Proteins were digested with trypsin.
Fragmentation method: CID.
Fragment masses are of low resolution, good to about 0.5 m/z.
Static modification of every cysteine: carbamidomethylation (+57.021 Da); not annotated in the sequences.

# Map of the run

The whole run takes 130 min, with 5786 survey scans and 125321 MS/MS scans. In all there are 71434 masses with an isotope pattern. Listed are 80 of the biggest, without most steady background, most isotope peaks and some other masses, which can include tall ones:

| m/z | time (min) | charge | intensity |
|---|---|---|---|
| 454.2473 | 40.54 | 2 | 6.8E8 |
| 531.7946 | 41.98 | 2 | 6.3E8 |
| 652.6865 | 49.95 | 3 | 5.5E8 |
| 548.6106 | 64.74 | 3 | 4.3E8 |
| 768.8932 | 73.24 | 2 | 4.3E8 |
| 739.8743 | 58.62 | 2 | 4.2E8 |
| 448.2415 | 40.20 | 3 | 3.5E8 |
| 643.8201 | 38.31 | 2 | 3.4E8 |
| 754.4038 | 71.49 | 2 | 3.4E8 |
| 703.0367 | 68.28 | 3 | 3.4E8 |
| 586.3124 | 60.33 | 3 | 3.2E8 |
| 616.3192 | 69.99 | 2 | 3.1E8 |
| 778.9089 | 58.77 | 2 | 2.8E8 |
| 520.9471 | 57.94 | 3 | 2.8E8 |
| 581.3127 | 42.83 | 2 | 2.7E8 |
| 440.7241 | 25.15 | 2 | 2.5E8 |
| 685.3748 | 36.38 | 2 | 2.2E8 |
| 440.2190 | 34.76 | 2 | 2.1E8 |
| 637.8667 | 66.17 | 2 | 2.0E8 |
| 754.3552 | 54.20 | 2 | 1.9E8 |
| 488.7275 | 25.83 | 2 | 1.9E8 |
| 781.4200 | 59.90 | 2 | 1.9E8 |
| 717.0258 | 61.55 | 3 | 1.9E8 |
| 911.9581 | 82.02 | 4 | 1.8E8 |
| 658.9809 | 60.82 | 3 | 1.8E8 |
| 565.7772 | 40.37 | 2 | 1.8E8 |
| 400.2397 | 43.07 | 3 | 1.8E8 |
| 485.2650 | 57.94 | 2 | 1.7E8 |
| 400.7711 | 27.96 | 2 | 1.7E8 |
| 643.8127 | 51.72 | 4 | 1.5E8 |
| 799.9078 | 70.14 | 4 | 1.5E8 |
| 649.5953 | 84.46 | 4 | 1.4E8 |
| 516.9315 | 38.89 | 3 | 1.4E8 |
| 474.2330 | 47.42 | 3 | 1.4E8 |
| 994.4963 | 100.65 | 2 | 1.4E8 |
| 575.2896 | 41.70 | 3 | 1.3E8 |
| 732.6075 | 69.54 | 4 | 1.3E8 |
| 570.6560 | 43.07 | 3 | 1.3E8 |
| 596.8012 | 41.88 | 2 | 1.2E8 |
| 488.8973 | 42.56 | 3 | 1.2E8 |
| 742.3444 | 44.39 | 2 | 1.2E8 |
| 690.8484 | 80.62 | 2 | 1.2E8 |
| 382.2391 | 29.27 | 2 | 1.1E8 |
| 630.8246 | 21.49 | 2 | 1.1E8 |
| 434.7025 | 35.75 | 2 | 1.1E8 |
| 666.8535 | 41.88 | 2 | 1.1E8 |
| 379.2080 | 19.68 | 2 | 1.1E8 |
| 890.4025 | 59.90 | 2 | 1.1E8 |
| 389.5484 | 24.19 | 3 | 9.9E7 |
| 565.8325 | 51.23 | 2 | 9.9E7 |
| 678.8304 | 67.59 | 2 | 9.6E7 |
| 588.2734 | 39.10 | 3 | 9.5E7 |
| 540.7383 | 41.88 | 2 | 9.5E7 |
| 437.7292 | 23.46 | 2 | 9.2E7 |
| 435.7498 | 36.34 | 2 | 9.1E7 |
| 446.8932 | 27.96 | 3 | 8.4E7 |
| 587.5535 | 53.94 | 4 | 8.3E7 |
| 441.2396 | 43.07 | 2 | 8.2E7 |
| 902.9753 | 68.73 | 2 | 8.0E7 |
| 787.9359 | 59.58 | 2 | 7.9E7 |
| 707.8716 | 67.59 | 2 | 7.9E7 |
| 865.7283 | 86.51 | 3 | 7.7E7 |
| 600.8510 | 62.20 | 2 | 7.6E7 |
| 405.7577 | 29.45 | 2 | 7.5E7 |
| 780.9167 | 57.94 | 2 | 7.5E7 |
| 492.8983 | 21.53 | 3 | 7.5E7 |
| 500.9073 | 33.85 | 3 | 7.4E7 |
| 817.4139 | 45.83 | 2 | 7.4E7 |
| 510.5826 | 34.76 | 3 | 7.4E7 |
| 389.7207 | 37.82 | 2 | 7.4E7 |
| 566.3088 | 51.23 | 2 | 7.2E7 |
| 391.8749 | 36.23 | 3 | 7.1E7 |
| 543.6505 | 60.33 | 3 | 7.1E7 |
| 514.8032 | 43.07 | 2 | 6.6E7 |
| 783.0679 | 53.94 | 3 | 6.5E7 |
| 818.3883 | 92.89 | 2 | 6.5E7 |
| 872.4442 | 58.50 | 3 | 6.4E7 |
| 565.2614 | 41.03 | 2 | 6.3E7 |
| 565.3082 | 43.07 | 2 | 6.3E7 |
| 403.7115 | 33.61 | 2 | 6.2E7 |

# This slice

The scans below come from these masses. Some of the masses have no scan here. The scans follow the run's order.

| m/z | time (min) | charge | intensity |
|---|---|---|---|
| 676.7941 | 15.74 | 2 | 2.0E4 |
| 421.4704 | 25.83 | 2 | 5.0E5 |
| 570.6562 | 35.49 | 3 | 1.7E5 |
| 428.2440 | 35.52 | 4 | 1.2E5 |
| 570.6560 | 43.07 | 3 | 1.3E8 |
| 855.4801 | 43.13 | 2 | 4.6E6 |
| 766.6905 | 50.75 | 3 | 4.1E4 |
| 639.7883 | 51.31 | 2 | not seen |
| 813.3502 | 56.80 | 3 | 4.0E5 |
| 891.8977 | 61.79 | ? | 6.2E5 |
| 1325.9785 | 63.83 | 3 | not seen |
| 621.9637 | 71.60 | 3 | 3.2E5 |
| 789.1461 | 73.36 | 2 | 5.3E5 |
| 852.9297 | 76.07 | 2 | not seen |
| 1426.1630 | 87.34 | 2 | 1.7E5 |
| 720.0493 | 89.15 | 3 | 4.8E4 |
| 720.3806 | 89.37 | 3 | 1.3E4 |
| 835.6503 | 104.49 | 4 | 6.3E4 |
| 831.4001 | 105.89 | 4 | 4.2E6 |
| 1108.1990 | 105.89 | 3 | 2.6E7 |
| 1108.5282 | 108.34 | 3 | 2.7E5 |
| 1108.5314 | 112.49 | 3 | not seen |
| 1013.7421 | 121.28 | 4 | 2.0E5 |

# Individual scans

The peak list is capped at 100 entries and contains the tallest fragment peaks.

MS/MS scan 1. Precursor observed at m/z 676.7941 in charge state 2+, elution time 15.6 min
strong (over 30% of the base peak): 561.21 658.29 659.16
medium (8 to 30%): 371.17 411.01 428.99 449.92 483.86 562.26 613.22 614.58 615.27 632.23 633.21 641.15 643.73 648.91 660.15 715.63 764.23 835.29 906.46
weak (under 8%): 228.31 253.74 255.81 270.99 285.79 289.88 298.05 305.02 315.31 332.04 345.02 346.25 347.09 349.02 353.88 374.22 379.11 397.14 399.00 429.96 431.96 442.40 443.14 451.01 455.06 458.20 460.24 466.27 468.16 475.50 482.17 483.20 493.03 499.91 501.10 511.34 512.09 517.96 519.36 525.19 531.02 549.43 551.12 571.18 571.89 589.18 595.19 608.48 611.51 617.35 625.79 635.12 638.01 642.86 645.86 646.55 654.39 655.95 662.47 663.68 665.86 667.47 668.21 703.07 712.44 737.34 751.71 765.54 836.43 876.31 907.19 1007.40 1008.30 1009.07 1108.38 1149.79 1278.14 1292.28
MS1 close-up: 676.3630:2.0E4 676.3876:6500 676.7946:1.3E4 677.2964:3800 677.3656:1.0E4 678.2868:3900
Ions assigned: 561.21 is a6, 658.29 is b7-18, 835.29 is y8, 764.23 is y7, 906.46 is y9, 428.99 is b4-18, 571.18 is b6-18, 1007.40 is y10, 305.02 is y3, 836.43 is y8+i, 1108.38 is y11, 589.18 is b6
Proposed sequence: EDTTAASQEDTGK
P(correct): 99%

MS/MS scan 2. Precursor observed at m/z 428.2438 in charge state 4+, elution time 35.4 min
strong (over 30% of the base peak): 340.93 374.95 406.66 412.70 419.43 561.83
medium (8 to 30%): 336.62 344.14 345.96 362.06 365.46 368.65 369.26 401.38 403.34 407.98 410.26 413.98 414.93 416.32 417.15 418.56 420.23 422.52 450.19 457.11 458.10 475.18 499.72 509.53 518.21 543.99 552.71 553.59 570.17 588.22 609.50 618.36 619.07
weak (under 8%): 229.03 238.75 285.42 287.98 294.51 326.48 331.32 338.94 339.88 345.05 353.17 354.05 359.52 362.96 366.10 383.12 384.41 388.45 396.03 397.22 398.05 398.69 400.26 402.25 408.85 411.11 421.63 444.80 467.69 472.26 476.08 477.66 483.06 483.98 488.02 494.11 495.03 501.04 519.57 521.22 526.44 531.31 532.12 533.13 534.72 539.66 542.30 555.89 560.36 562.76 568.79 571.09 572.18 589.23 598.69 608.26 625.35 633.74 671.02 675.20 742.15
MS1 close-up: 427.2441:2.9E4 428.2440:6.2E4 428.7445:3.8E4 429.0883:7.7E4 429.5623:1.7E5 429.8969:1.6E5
Ions assigned: 419.43 is y11(3+), 561.83 is b10(2+), 340.93 is b3, 518.21 is b9(2+), 618.36 is b11(2+), 588.22 is y5, 475.18 is y4, 362.06 is y3, 476.08 is y4+i, 589.23 is y5+i
Proposed sequence: VQLLHTQNTSLINTK
P(correct): 99%

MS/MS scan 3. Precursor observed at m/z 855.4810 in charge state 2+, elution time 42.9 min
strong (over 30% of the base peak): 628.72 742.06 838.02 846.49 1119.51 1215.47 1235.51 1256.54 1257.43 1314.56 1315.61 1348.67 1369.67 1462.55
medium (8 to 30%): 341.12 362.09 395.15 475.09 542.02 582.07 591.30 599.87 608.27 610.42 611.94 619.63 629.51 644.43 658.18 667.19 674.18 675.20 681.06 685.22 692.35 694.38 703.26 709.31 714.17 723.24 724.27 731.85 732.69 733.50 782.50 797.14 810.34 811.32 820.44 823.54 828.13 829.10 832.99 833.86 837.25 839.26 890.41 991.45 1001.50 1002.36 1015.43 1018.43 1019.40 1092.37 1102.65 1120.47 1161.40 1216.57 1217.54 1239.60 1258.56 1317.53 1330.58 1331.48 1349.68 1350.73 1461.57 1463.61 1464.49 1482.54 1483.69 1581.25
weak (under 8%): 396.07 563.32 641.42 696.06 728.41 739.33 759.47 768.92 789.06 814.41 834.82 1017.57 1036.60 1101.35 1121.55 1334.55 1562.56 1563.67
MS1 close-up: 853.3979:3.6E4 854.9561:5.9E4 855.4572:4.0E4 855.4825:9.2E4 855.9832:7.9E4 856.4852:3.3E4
The same neutral mass as scan 2, at another charge, but 7 min later. Recurring here: that scan's b3, y3 and y4.
Ions assigned: 846.49 is parent-18(2+), 1256.54 is y11, 1348.67 is b12, 1462.55 is b13, 1119.51 is y10, 742.06 is y13(2+), 628.72 is y11(2+), 1257.43 is y11+i, 1369.67 is y12, 1235.51 is b11, 341.12 is b3, 1349.68 is b12+i, 475.09 is y4, 685.22 is y12(2+), 1120.47 is y10+i, 1463.61 is b13+i, 1217.54 is b11-18, 1018.43 is y9, 675.20 is y6 or b6-17, 692.35 is b6, 362.09 is y3, 890.41 is y8, 820.44 is b7, 1330.58 is b12-18, 591.30 is b5, 1331.48 is b12-18+i, 1019.40 is y9+i, 1017.57 is b9-18, 759.47 is y7-17, 1101.35 is y10-18, 563.32 is a5
Proposed sequence: VQLLHTQNTSLINTK
P(correct): 99%

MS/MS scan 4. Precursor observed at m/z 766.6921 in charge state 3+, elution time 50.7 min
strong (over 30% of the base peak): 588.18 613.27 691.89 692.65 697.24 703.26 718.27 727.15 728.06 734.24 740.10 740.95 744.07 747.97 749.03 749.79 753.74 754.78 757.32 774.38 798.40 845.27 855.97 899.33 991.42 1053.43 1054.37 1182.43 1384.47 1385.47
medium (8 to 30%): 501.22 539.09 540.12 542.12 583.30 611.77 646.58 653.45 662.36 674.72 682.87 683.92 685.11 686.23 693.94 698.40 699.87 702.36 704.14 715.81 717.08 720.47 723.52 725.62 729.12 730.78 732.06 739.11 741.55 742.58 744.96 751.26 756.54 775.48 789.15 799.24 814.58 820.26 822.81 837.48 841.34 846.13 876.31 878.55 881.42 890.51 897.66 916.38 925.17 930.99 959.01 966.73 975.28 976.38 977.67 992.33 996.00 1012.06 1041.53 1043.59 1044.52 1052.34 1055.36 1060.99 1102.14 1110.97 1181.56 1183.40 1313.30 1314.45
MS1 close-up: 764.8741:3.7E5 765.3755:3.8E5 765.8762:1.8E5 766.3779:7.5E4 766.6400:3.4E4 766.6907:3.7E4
Ions assigned: 798.40 is b17(2+), 754.78 is y16(2+), 703.26 is y7, 588.18 is y6, 727.15 is b15(2+), 855.97 is b18(2+), 845.27 is y9, 774.38 is y8, 899.33 is b19(2+), 691.89 is b14(2+), 501.22 is y5, 704.14 is y7+i, 977.67 is y21(2+), 876.31 is y19(2+), 775.48 is y8+i, 1041.53 is y22(2+), 1012.06 is b22(2+), 916.38 is y10, 846.13 is y9+i
Proposed sequence: SEQSN[Deamidated]GSVLHEAAAAAADSPAGTR
P(correct): 90%
Other possibilities: SEQ[Deamidated]SNGSVLHEAAAAAADSPAGTR, probability 5%
These differ only in where the modification sits.

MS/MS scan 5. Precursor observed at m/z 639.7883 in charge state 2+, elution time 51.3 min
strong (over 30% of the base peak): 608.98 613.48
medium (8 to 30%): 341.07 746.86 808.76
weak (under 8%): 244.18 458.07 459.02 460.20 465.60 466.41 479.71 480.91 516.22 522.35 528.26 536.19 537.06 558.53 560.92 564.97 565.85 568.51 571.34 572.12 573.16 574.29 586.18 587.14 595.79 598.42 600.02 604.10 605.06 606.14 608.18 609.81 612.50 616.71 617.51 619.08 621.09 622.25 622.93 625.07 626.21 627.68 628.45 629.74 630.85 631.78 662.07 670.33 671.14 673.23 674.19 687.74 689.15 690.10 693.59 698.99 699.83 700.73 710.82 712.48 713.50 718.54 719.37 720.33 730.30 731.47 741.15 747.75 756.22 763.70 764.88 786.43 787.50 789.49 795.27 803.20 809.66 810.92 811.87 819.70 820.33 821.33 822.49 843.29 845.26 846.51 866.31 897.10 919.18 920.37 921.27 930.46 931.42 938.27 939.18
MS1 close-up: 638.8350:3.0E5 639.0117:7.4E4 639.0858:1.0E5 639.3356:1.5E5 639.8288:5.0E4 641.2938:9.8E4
Ions assigned: 341.07 is y3, 938.27 is b8, 459.02 is b4, 673.23 is y6, 820.33 is y7, 939.18 is b8+i
Proposed sequence: DDQ[Deamidated]VFSMNPPK
P(correct): 20%
Other possibilities: DDQVFSMN[Deamidated]PPK, probability 10%
These differ only in where the modification sits.

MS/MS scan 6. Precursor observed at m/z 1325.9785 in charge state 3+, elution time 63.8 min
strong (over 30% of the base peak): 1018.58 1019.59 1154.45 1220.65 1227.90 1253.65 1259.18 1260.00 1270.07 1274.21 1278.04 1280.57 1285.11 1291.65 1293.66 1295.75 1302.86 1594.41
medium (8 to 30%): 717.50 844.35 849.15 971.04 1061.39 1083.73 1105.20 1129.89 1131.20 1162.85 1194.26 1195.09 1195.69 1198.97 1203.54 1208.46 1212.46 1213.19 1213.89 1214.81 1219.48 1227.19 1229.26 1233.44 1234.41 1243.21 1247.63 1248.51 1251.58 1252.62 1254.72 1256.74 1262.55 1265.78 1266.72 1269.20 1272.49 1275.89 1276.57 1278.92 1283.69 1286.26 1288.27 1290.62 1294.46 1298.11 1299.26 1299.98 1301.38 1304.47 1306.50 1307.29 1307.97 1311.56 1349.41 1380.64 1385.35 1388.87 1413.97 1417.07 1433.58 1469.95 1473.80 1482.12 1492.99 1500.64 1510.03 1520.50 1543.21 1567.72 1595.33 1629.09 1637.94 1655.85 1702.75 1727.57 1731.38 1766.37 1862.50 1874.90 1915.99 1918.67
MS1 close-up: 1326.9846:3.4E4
Ions assigned: 1594.41 is y30(2+), 1260.00 is y23(2+), 1154.45 is y33(3+), 1219.48 is y11 or b23-18(2+), 1388.87 is y25(2+), 1311.56 is b13-18, 844.35 is y8, 1482.12 is y27(2+), 1637.94 is y31(2+)
Proposed sequence: EWSLGESPAGGEEQDKQNANSQLSTLFVEKPQTGSVK
P(correct): 90%

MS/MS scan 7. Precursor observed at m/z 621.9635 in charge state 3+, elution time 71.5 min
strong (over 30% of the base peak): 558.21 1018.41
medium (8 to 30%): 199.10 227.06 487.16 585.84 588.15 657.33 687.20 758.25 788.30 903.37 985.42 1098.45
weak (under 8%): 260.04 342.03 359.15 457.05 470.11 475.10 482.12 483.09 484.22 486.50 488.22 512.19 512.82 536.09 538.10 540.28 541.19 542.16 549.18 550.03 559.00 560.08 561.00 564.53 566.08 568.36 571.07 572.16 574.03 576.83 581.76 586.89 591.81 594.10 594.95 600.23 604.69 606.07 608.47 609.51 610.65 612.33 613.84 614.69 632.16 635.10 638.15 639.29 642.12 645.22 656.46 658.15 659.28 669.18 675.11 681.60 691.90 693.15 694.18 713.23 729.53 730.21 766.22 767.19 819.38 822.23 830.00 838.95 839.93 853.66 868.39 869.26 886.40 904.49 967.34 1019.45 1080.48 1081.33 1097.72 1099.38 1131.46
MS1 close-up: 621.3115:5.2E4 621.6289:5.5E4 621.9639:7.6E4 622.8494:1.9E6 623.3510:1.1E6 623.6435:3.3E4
Ions assigned: 585.84 is y10(2+), 540.28 is b10-18(2+), 512.19 is y9(2+), 766.22 is y6, 482.12 is y3, 693.15 is b6, 549.18 is b10(2+), 830.00 is y14-18(2+), 838.95 is y14(2+), 638.15 is y5, 576.83 is y10-18(2+), 694.18 is b6+i, 767.19 is y6+i, 483.09 is y3+i
Proposed sequence: SVDYEVFGTVQGVCFR at M+1
P(correct): 45%

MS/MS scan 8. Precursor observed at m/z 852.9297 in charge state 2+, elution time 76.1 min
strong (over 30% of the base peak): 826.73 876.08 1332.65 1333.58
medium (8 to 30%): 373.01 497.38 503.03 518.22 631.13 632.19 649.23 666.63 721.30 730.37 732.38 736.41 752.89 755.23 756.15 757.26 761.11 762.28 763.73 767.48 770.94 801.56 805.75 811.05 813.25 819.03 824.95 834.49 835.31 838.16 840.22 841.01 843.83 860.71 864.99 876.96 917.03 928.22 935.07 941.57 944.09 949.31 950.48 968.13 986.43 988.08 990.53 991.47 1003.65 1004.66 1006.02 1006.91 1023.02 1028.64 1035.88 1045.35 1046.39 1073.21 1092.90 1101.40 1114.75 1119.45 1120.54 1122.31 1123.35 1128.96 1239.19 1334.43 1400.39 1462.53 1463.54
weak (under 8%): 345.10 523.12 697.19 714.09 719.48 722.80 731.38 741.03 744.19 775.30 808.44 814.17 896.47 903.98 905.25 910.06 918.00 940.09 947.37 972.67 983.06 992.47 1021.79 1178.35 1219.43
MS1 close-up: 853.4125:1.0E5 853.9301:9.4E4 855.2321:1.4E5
Ions assigned: 1332.65 is y12, 1333.58 is y12+i, 761.11 is y7, 1122.31 is y10, 373.01 is b4, 843.83 is parent-18(2+), 730.37 is b7, 1123.35 is y10+i, 732.38 is y13(2+), 503.03 is y5, 1073.21 is b10, 345.10 is a4, 744.19 is y7-17
Proposed sequence: SPGMPLFDVEEGVLSK
P(correct): 90%

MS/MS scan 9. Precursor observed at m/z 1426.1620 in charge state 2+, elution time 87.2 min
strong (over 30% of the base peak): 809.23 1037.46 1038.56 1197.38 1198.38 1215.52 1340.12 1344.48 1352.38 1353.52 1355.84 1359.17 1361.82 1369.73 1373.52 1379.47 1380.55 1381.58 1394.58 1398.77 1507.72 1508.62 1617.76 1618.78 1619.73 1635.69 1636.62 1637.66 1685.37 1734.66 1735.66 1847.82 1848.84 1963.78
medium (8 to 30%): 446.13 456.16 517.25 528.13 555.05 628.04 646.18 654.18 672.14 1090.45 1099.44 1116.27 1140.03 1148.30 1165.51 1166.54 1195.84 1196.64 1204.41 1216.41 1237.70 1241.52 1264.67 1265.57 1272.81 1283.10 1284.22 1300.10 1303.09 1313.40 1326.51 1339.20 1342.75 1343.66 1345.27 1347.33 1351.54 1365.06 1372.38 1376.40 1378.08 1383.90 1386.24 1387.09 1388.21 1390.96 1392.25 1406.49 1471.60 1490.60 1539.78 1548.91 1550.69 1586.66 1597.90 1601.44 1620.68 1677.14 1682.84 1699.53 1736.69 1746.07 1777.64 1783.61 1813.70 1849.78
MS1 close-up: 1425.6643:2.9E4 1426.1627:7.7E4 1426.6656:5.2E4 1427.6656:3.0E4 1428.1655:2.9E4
Ions assigned: 1635.69 is y14, 1636.62 is y14+i, 1037.46 is y9, 1379.47 is y12, 1735.66 is y15+i, 809.23 is y7, 1507.72 is y13, 1734.66 is y15, 1038.56 is y9+i, 1215.52 is b11, 1847.82 is y16, 1197.38 is b11-18, 1508.62 is y13+i, 1198.38 is b11-18+i, 1165.51 is y10, 1813.70 is b16, 1326.51 is b12-17, 1216.41 is b11+i, 1166.54 is y10+i, 654.18 is b6-18, 1490.60 is y13-17, 1116.27 is b10, 1099.44 is b10-17, 1264.67 is y11, 1265.57 is y11+i, 646.18 is y6, 456.16 is b4-18, 555.05 is b5-18, 446.13 is y4, 1586.66 is b14, 672.14 is b6, 517.25 is y5, 1471.60 is b13
Proposed sequence: ENDDVVSEDLVQQDVQDLYEAGELK at M+1
P(correct): 90%

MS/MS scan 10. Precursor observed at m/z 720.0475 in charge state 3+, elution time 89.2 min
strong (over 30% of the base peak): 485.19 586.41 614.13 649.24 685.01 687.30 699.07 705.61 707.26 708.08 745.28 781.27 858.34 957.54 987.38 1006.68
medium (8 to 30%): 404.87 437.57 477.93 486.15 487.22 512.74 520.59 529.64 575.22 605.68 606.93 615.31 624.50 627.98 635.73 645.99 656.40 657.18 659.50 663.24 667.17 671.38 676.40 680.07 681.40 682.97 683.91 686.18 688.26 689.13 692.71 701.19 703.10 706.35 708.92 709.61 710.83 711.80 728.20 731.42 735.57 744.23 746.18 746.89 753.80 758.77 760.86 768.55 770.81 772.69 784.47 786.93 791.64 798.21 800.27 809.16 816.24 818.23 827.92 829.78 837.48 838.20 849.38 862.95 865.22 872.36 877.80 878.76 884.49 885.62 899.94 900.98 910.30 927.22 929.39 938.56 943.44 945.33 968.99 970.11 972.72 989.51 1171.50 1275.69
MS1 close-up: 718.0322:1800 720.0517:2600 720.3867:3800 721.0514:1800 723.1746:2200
Ions assigned: 485.19 is y4, 708.08 is b14(2+), 745.28 is b8, 707.26 is y12(2+), 858.34 is b9, 586.41 is b12(2+), 987.38 is y8, 1006.68 is b19(2+), 957.54 is y18(2+), 614.13 is y5, 827.92 is y15(2+), 575.22 is b6, 746.18 is b8+i, 872.36 is y7, 837.48 is b16(2+), 1171.50 is b12, 945.33 is b10
Proposed sequence: MITSAAGIISLLDEEEPQLK
P(correct): 99%

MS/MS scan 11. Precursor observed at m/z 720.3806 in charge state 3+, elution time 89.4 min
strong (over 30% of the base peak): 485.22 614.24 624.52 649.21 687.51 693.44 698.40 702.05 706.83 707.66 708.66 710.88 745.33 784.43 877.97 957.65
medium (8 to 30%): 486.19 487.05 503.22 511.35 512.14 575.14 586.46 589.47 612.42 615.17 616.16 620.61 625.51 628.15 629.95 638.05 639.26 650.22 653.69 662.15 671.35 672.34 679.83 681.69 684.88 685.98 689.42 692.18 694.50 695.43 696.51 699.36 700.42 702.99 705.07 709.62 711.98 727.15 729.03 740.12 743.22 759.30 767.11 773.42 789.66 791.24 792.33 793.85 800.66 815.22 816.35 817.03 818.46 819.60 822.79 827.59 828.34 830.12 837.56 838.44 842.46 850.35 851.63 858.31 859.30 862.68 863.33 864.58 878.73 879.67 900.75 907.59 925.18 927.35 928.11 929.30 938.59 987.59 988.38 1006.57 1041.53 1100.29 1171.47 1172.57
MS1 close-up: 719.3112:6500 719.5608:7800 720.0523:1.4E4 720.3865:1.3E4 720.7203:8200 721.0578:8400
Ions assigned: -
Proposed sequence: no peptide assigned

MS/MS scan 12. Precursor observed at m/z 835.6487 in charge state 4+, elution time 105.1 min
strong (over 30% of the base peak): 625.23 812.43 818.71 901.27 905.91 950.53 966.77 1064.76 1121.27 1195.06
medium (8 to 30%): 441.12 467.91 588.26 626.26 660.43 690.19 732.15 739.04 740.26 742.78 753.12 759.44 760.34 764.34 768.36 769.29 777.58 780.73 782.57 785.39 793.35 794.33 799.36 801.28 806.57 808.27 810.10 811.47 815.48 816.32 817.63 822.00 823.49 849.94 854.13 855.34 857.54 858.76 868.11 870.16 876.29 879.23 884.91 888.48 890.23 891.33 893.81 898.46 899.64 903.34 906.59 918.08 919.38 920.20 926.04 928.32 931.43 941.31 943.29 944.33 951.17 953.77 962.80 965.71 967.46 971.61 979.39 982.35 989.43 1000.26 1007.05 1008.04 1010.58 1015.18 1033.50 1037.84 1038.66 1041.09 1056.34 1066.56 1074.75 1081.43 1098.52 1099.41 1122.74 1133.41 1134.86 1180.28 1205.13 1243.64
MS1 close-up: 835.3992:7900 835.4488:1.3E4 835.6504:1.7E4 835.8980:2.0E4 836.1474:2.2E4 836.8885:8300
Ions assigned: 1064.76 is y17(2+), 966.77 is y24(3+), 1121.27 is y18(2+), 950.53 is y15(2+), 625.23 is b6, 1007.05 is y16(2+), 777.58 is b14(2+), 626.26 is b6+i, 1098.52 is b10, 1099.41 is b10+i
Proposed sequence: VEIVAINDPFIDLNYMVYM[Oxidation]FQYDSTHGK at M+1
P(correct): 45%
Other possibilities: VEIVAINDPFIDLNYMVYM[Oxidation]FQ[Deamidated]YDSTHGK, probability 20%

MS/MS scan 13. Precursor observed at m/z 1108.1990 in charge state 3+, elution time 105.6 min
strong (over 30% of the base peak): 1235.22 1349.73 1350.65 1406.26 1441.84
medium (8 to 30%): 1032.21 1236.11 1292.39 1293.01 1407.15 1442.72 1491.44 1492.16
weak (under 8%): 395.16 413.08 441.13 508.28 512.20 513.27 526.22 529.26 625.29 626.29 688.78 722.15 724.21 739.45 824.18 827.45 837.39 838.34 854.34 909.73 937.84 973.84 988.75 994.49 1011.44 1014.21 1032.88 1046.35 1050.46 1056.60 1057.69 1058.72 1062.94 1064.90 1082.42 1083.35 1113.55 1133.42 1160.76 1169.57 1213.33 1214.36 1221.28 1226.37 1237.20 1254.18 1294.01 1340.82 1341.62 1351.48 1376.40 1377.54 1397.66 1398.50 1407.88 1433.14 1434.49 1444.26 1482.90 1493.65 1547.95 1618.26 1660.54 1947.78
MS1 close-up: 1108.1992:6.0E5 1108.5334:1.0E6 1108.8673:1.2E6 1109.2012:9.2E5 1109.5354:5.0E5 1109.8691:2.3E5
Ions assigned: 1349.73 is y22(2+), 1235.22 is y20(2+), 1441.84 is y24(2+), 1406.26 is y23(2+), 1293.01 is y21(2+), 1492.16 is b25(2+), 1032.21 is y26(3+), 1056.60 is y17(2+), 994.49 is y25(3+), 625.29 is b6, 854.34 is b8, 1547.95 is y26(2+), 441.13 is b4, 1376.40 is y11, 1377.54 is y11+i, 626.29 is b6+i
Proposed sequence: VEIVAINDPFIDLNYMVYMFQYDSTHGK
P(correct): 90%

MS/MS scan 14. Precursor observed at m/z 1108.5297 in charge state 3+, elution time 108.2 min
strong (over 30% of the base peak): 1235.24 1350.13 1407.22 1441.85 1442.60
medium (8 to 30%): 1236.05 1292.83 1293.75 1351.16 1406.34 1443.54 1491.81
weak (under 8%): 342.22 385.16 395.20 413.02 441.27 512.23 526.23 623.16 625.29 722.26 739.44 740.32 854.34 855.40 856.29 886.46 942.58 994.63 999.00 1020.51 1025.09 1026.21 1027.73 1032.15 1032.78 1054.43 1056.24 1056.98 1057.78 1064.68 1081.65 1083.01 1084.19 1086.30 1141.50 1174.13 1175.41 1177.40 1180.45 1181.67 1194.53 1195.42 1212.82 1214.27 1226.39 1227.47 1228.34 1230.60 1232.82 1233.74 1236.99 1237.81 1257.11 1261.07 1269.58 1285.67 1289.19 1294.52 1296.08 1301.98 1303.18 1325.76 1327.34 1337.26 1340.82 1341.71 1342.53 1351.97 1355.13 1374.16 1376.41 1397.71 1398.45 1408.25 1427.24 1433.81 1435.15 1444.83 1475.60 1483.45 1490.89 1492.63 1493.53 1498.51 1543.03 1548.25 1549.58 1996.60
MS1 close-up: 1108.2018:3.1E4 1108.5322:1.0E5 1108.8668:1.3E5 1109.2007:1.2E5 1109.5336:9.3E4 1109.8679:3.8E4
Against scan 13, the neutral mass is about 0.99 Da heavier. Recurring here: scan 13's b6, y11, y20(2+), y21(2+), y22(2+), y23(2+) and y26(2+).
Ions assigned: 1350.13 is y22(2+), 1235.24 is y20(2+), 1442.60 is y24(2+), 1441.85 is b24(2+), 1292.83 is y21(2+), 1406.34 is y23(2+), 1491.81 is y25(2+), 1032.78 is y26(3+), 625.29 is b6, 1548.25 is y26(2+), 1340.82 is b22(2+), 855.40 is b8, 1376.41 is y11, 999.00 is y16(2+), 1212.82 is b11
Proposed sequence: VEIVAIN[Deamidated]DPFIDLNYMVYMFQYDSTHGK
P(correct): 75%
Other possibilities: VEIVAINDPFIDLN[Deamidated]YMVYMFQYDSTHGK, probability 5%
These differ only in where the modification sits.

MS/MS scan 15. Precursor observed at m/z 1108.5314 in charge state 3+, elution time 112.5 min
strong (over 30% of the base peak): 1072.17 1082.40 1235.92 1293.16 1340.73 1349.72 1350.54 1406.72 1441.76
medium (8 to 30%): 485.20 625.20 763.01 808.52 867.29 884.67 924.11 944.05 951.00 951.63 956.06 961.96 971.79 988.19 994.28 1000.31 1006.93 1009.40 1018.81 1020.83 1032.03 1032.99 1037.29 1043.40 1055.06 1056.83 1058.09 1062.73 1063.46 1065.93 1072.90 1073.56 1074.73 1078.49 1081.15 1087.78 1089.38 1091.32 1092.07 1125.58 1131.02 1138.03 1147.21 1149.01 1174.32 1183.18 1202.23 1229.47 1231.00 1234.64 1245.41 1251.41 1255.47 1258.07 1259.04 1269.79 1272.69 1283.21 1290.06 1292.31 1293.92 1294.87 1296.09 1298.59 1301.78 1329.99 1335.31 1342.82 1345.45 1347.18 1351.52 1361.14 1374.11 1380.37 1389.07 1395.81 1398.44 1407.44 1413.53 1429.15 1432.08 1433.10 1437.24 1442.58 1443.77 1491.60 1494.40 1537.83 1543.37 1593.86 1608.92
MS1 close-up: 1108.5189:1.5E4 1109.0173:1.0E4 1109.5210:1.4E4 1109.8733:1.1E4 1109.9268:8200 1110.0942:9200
Ions assigned: 1406.72 is y23(2+), 1349.72 is y22(2+), 1235.92 is y20(2+), 1441.76 is b24(2+), 1082.40 is y9, 1340.73 is b22(2+), 1293.16 is y21(2+), 1491.60 is y25(2+), 951.63 is b9, 1259.04 is b21(2+)
Proposed sequence: VEIVAINDPFIDLN[Deamidated]YMVYMFQYDSTHGK
P(correct): 40%
Other possibilities: VEIVAINDPFIDLNYMVYMFQYDSTHGK at M+1, probability 5%

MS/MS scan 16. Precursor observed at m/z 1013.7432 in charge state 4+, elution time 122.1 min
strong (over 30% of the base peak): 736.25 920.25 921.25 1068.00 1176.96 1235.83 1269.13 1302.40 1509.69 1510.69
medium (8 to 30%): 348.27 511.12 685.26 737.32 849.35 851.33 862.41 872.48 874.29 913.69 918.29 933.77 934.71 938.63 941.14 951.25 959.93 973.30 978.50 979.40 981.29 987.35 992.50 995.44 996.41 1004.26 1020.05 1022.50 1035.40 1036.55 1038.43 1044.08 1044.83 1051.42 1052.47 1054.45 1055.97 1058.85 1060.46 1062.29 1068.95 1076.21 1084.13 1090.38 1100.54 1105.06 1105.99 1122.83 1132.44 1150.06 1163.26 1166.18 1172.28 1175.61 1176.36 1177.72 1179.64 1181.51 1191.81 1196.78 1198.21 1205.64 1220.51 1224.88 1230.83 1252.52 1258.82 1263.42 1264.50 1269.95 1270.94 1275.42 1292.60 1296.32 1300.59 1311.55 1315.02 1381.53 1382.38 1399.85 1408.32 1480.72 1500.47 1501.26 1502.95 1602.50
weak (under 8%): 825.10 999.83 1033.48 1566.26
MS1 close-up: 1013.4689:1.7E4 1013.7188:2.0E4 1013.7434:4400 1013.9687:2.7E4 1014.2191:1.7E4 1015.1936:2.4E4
Ions assigned: 1235.83 is b32(3+), 987.35 is y8, 874.29 is y7, 1100.54 is y9, 872.48 is y15(2+), 1300.59 is y11, 348.27 is y3, 511.12 is y4, 825.10 is b14(2+)
Proposed sequence: PEEVHHGEEEVETFAFQAEIAQLMSLIIN[Deamidated]TFYSNK
P(correct): 70%
Other possibilities: PEEVHHGEEEVETFAFQAEIAQLMSLIINTFYSN[Deamidated]K, probability 10%
These differ only in where the modification sits.

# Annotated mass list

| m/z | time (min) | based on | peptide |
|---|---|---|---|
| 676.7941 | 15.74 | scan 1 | EDTTAASQEDTGK |
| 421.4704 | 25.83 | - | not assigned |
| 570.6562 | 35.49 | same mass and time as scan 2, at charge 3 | VQLLHTQNTSLINTK |
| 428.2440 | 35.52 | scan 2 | VQLLHTQNTSLINTK |
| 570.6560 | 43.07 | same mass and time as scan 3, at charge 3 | VQLLHTQNTSLINTK |
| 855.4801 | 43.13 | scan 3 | VQLLHTQNTSLINTK |
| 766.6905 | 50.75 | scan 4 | SEQSN[Deamidated]GSVLHEAAAAAADSPAGTR (site uncertain) |
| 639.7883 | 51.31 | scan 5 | DDQ[Deamidated]VFSMNPPK (only a guess) |
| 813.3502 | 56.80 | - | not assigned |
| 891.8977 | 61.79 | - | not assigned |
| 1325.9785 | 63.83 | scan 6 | EWSLGESPAGGEEQDKQNANSQLSTLFVEKPQTGSVK |
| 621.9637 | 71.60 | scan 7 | SVDYEVFGTVQGVCFR at M+1 (only a guess) |
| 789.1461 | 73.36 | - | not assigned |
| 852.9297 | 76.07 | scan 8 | SPGMPLFDVEEGVLSK |
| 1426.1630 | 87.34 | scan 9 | ENDDVVSEDLVQQDVQDLYEAGELK at M+1 |
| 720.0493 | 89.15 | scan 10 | MITSAAGIISLLDEEEPQLK |
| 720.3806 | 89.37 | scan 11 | not assigned |
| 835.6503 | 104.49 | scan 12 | VEIVAINDPFIDLNYMVYM[Oxidation]FQYDSTHGK at M+1 (only a guess) |
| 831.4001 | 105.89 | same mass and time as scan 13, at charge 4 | VEIVAINDPFIDLNYMVYMFQYDSTHGK |
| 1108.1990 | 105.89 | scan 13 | VEIVAINDPFIDLNYMVYMFQYDSTHGK |
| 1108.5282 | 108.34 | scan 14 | VEIVAIN[Deamidated]DPFIDLNYMVYMFQYDSTHGK (uncertain) |
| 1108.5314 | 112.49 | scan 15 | VEIVAINDPFIDLN[Deamidated]YMVYMFQYDSTHGK (only a guess) |
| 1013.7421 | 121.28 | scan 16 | PEEVHHGEEEVETFAFQAEIAQLMSLIIN[Deamidated]TFYSNK (uncertain) |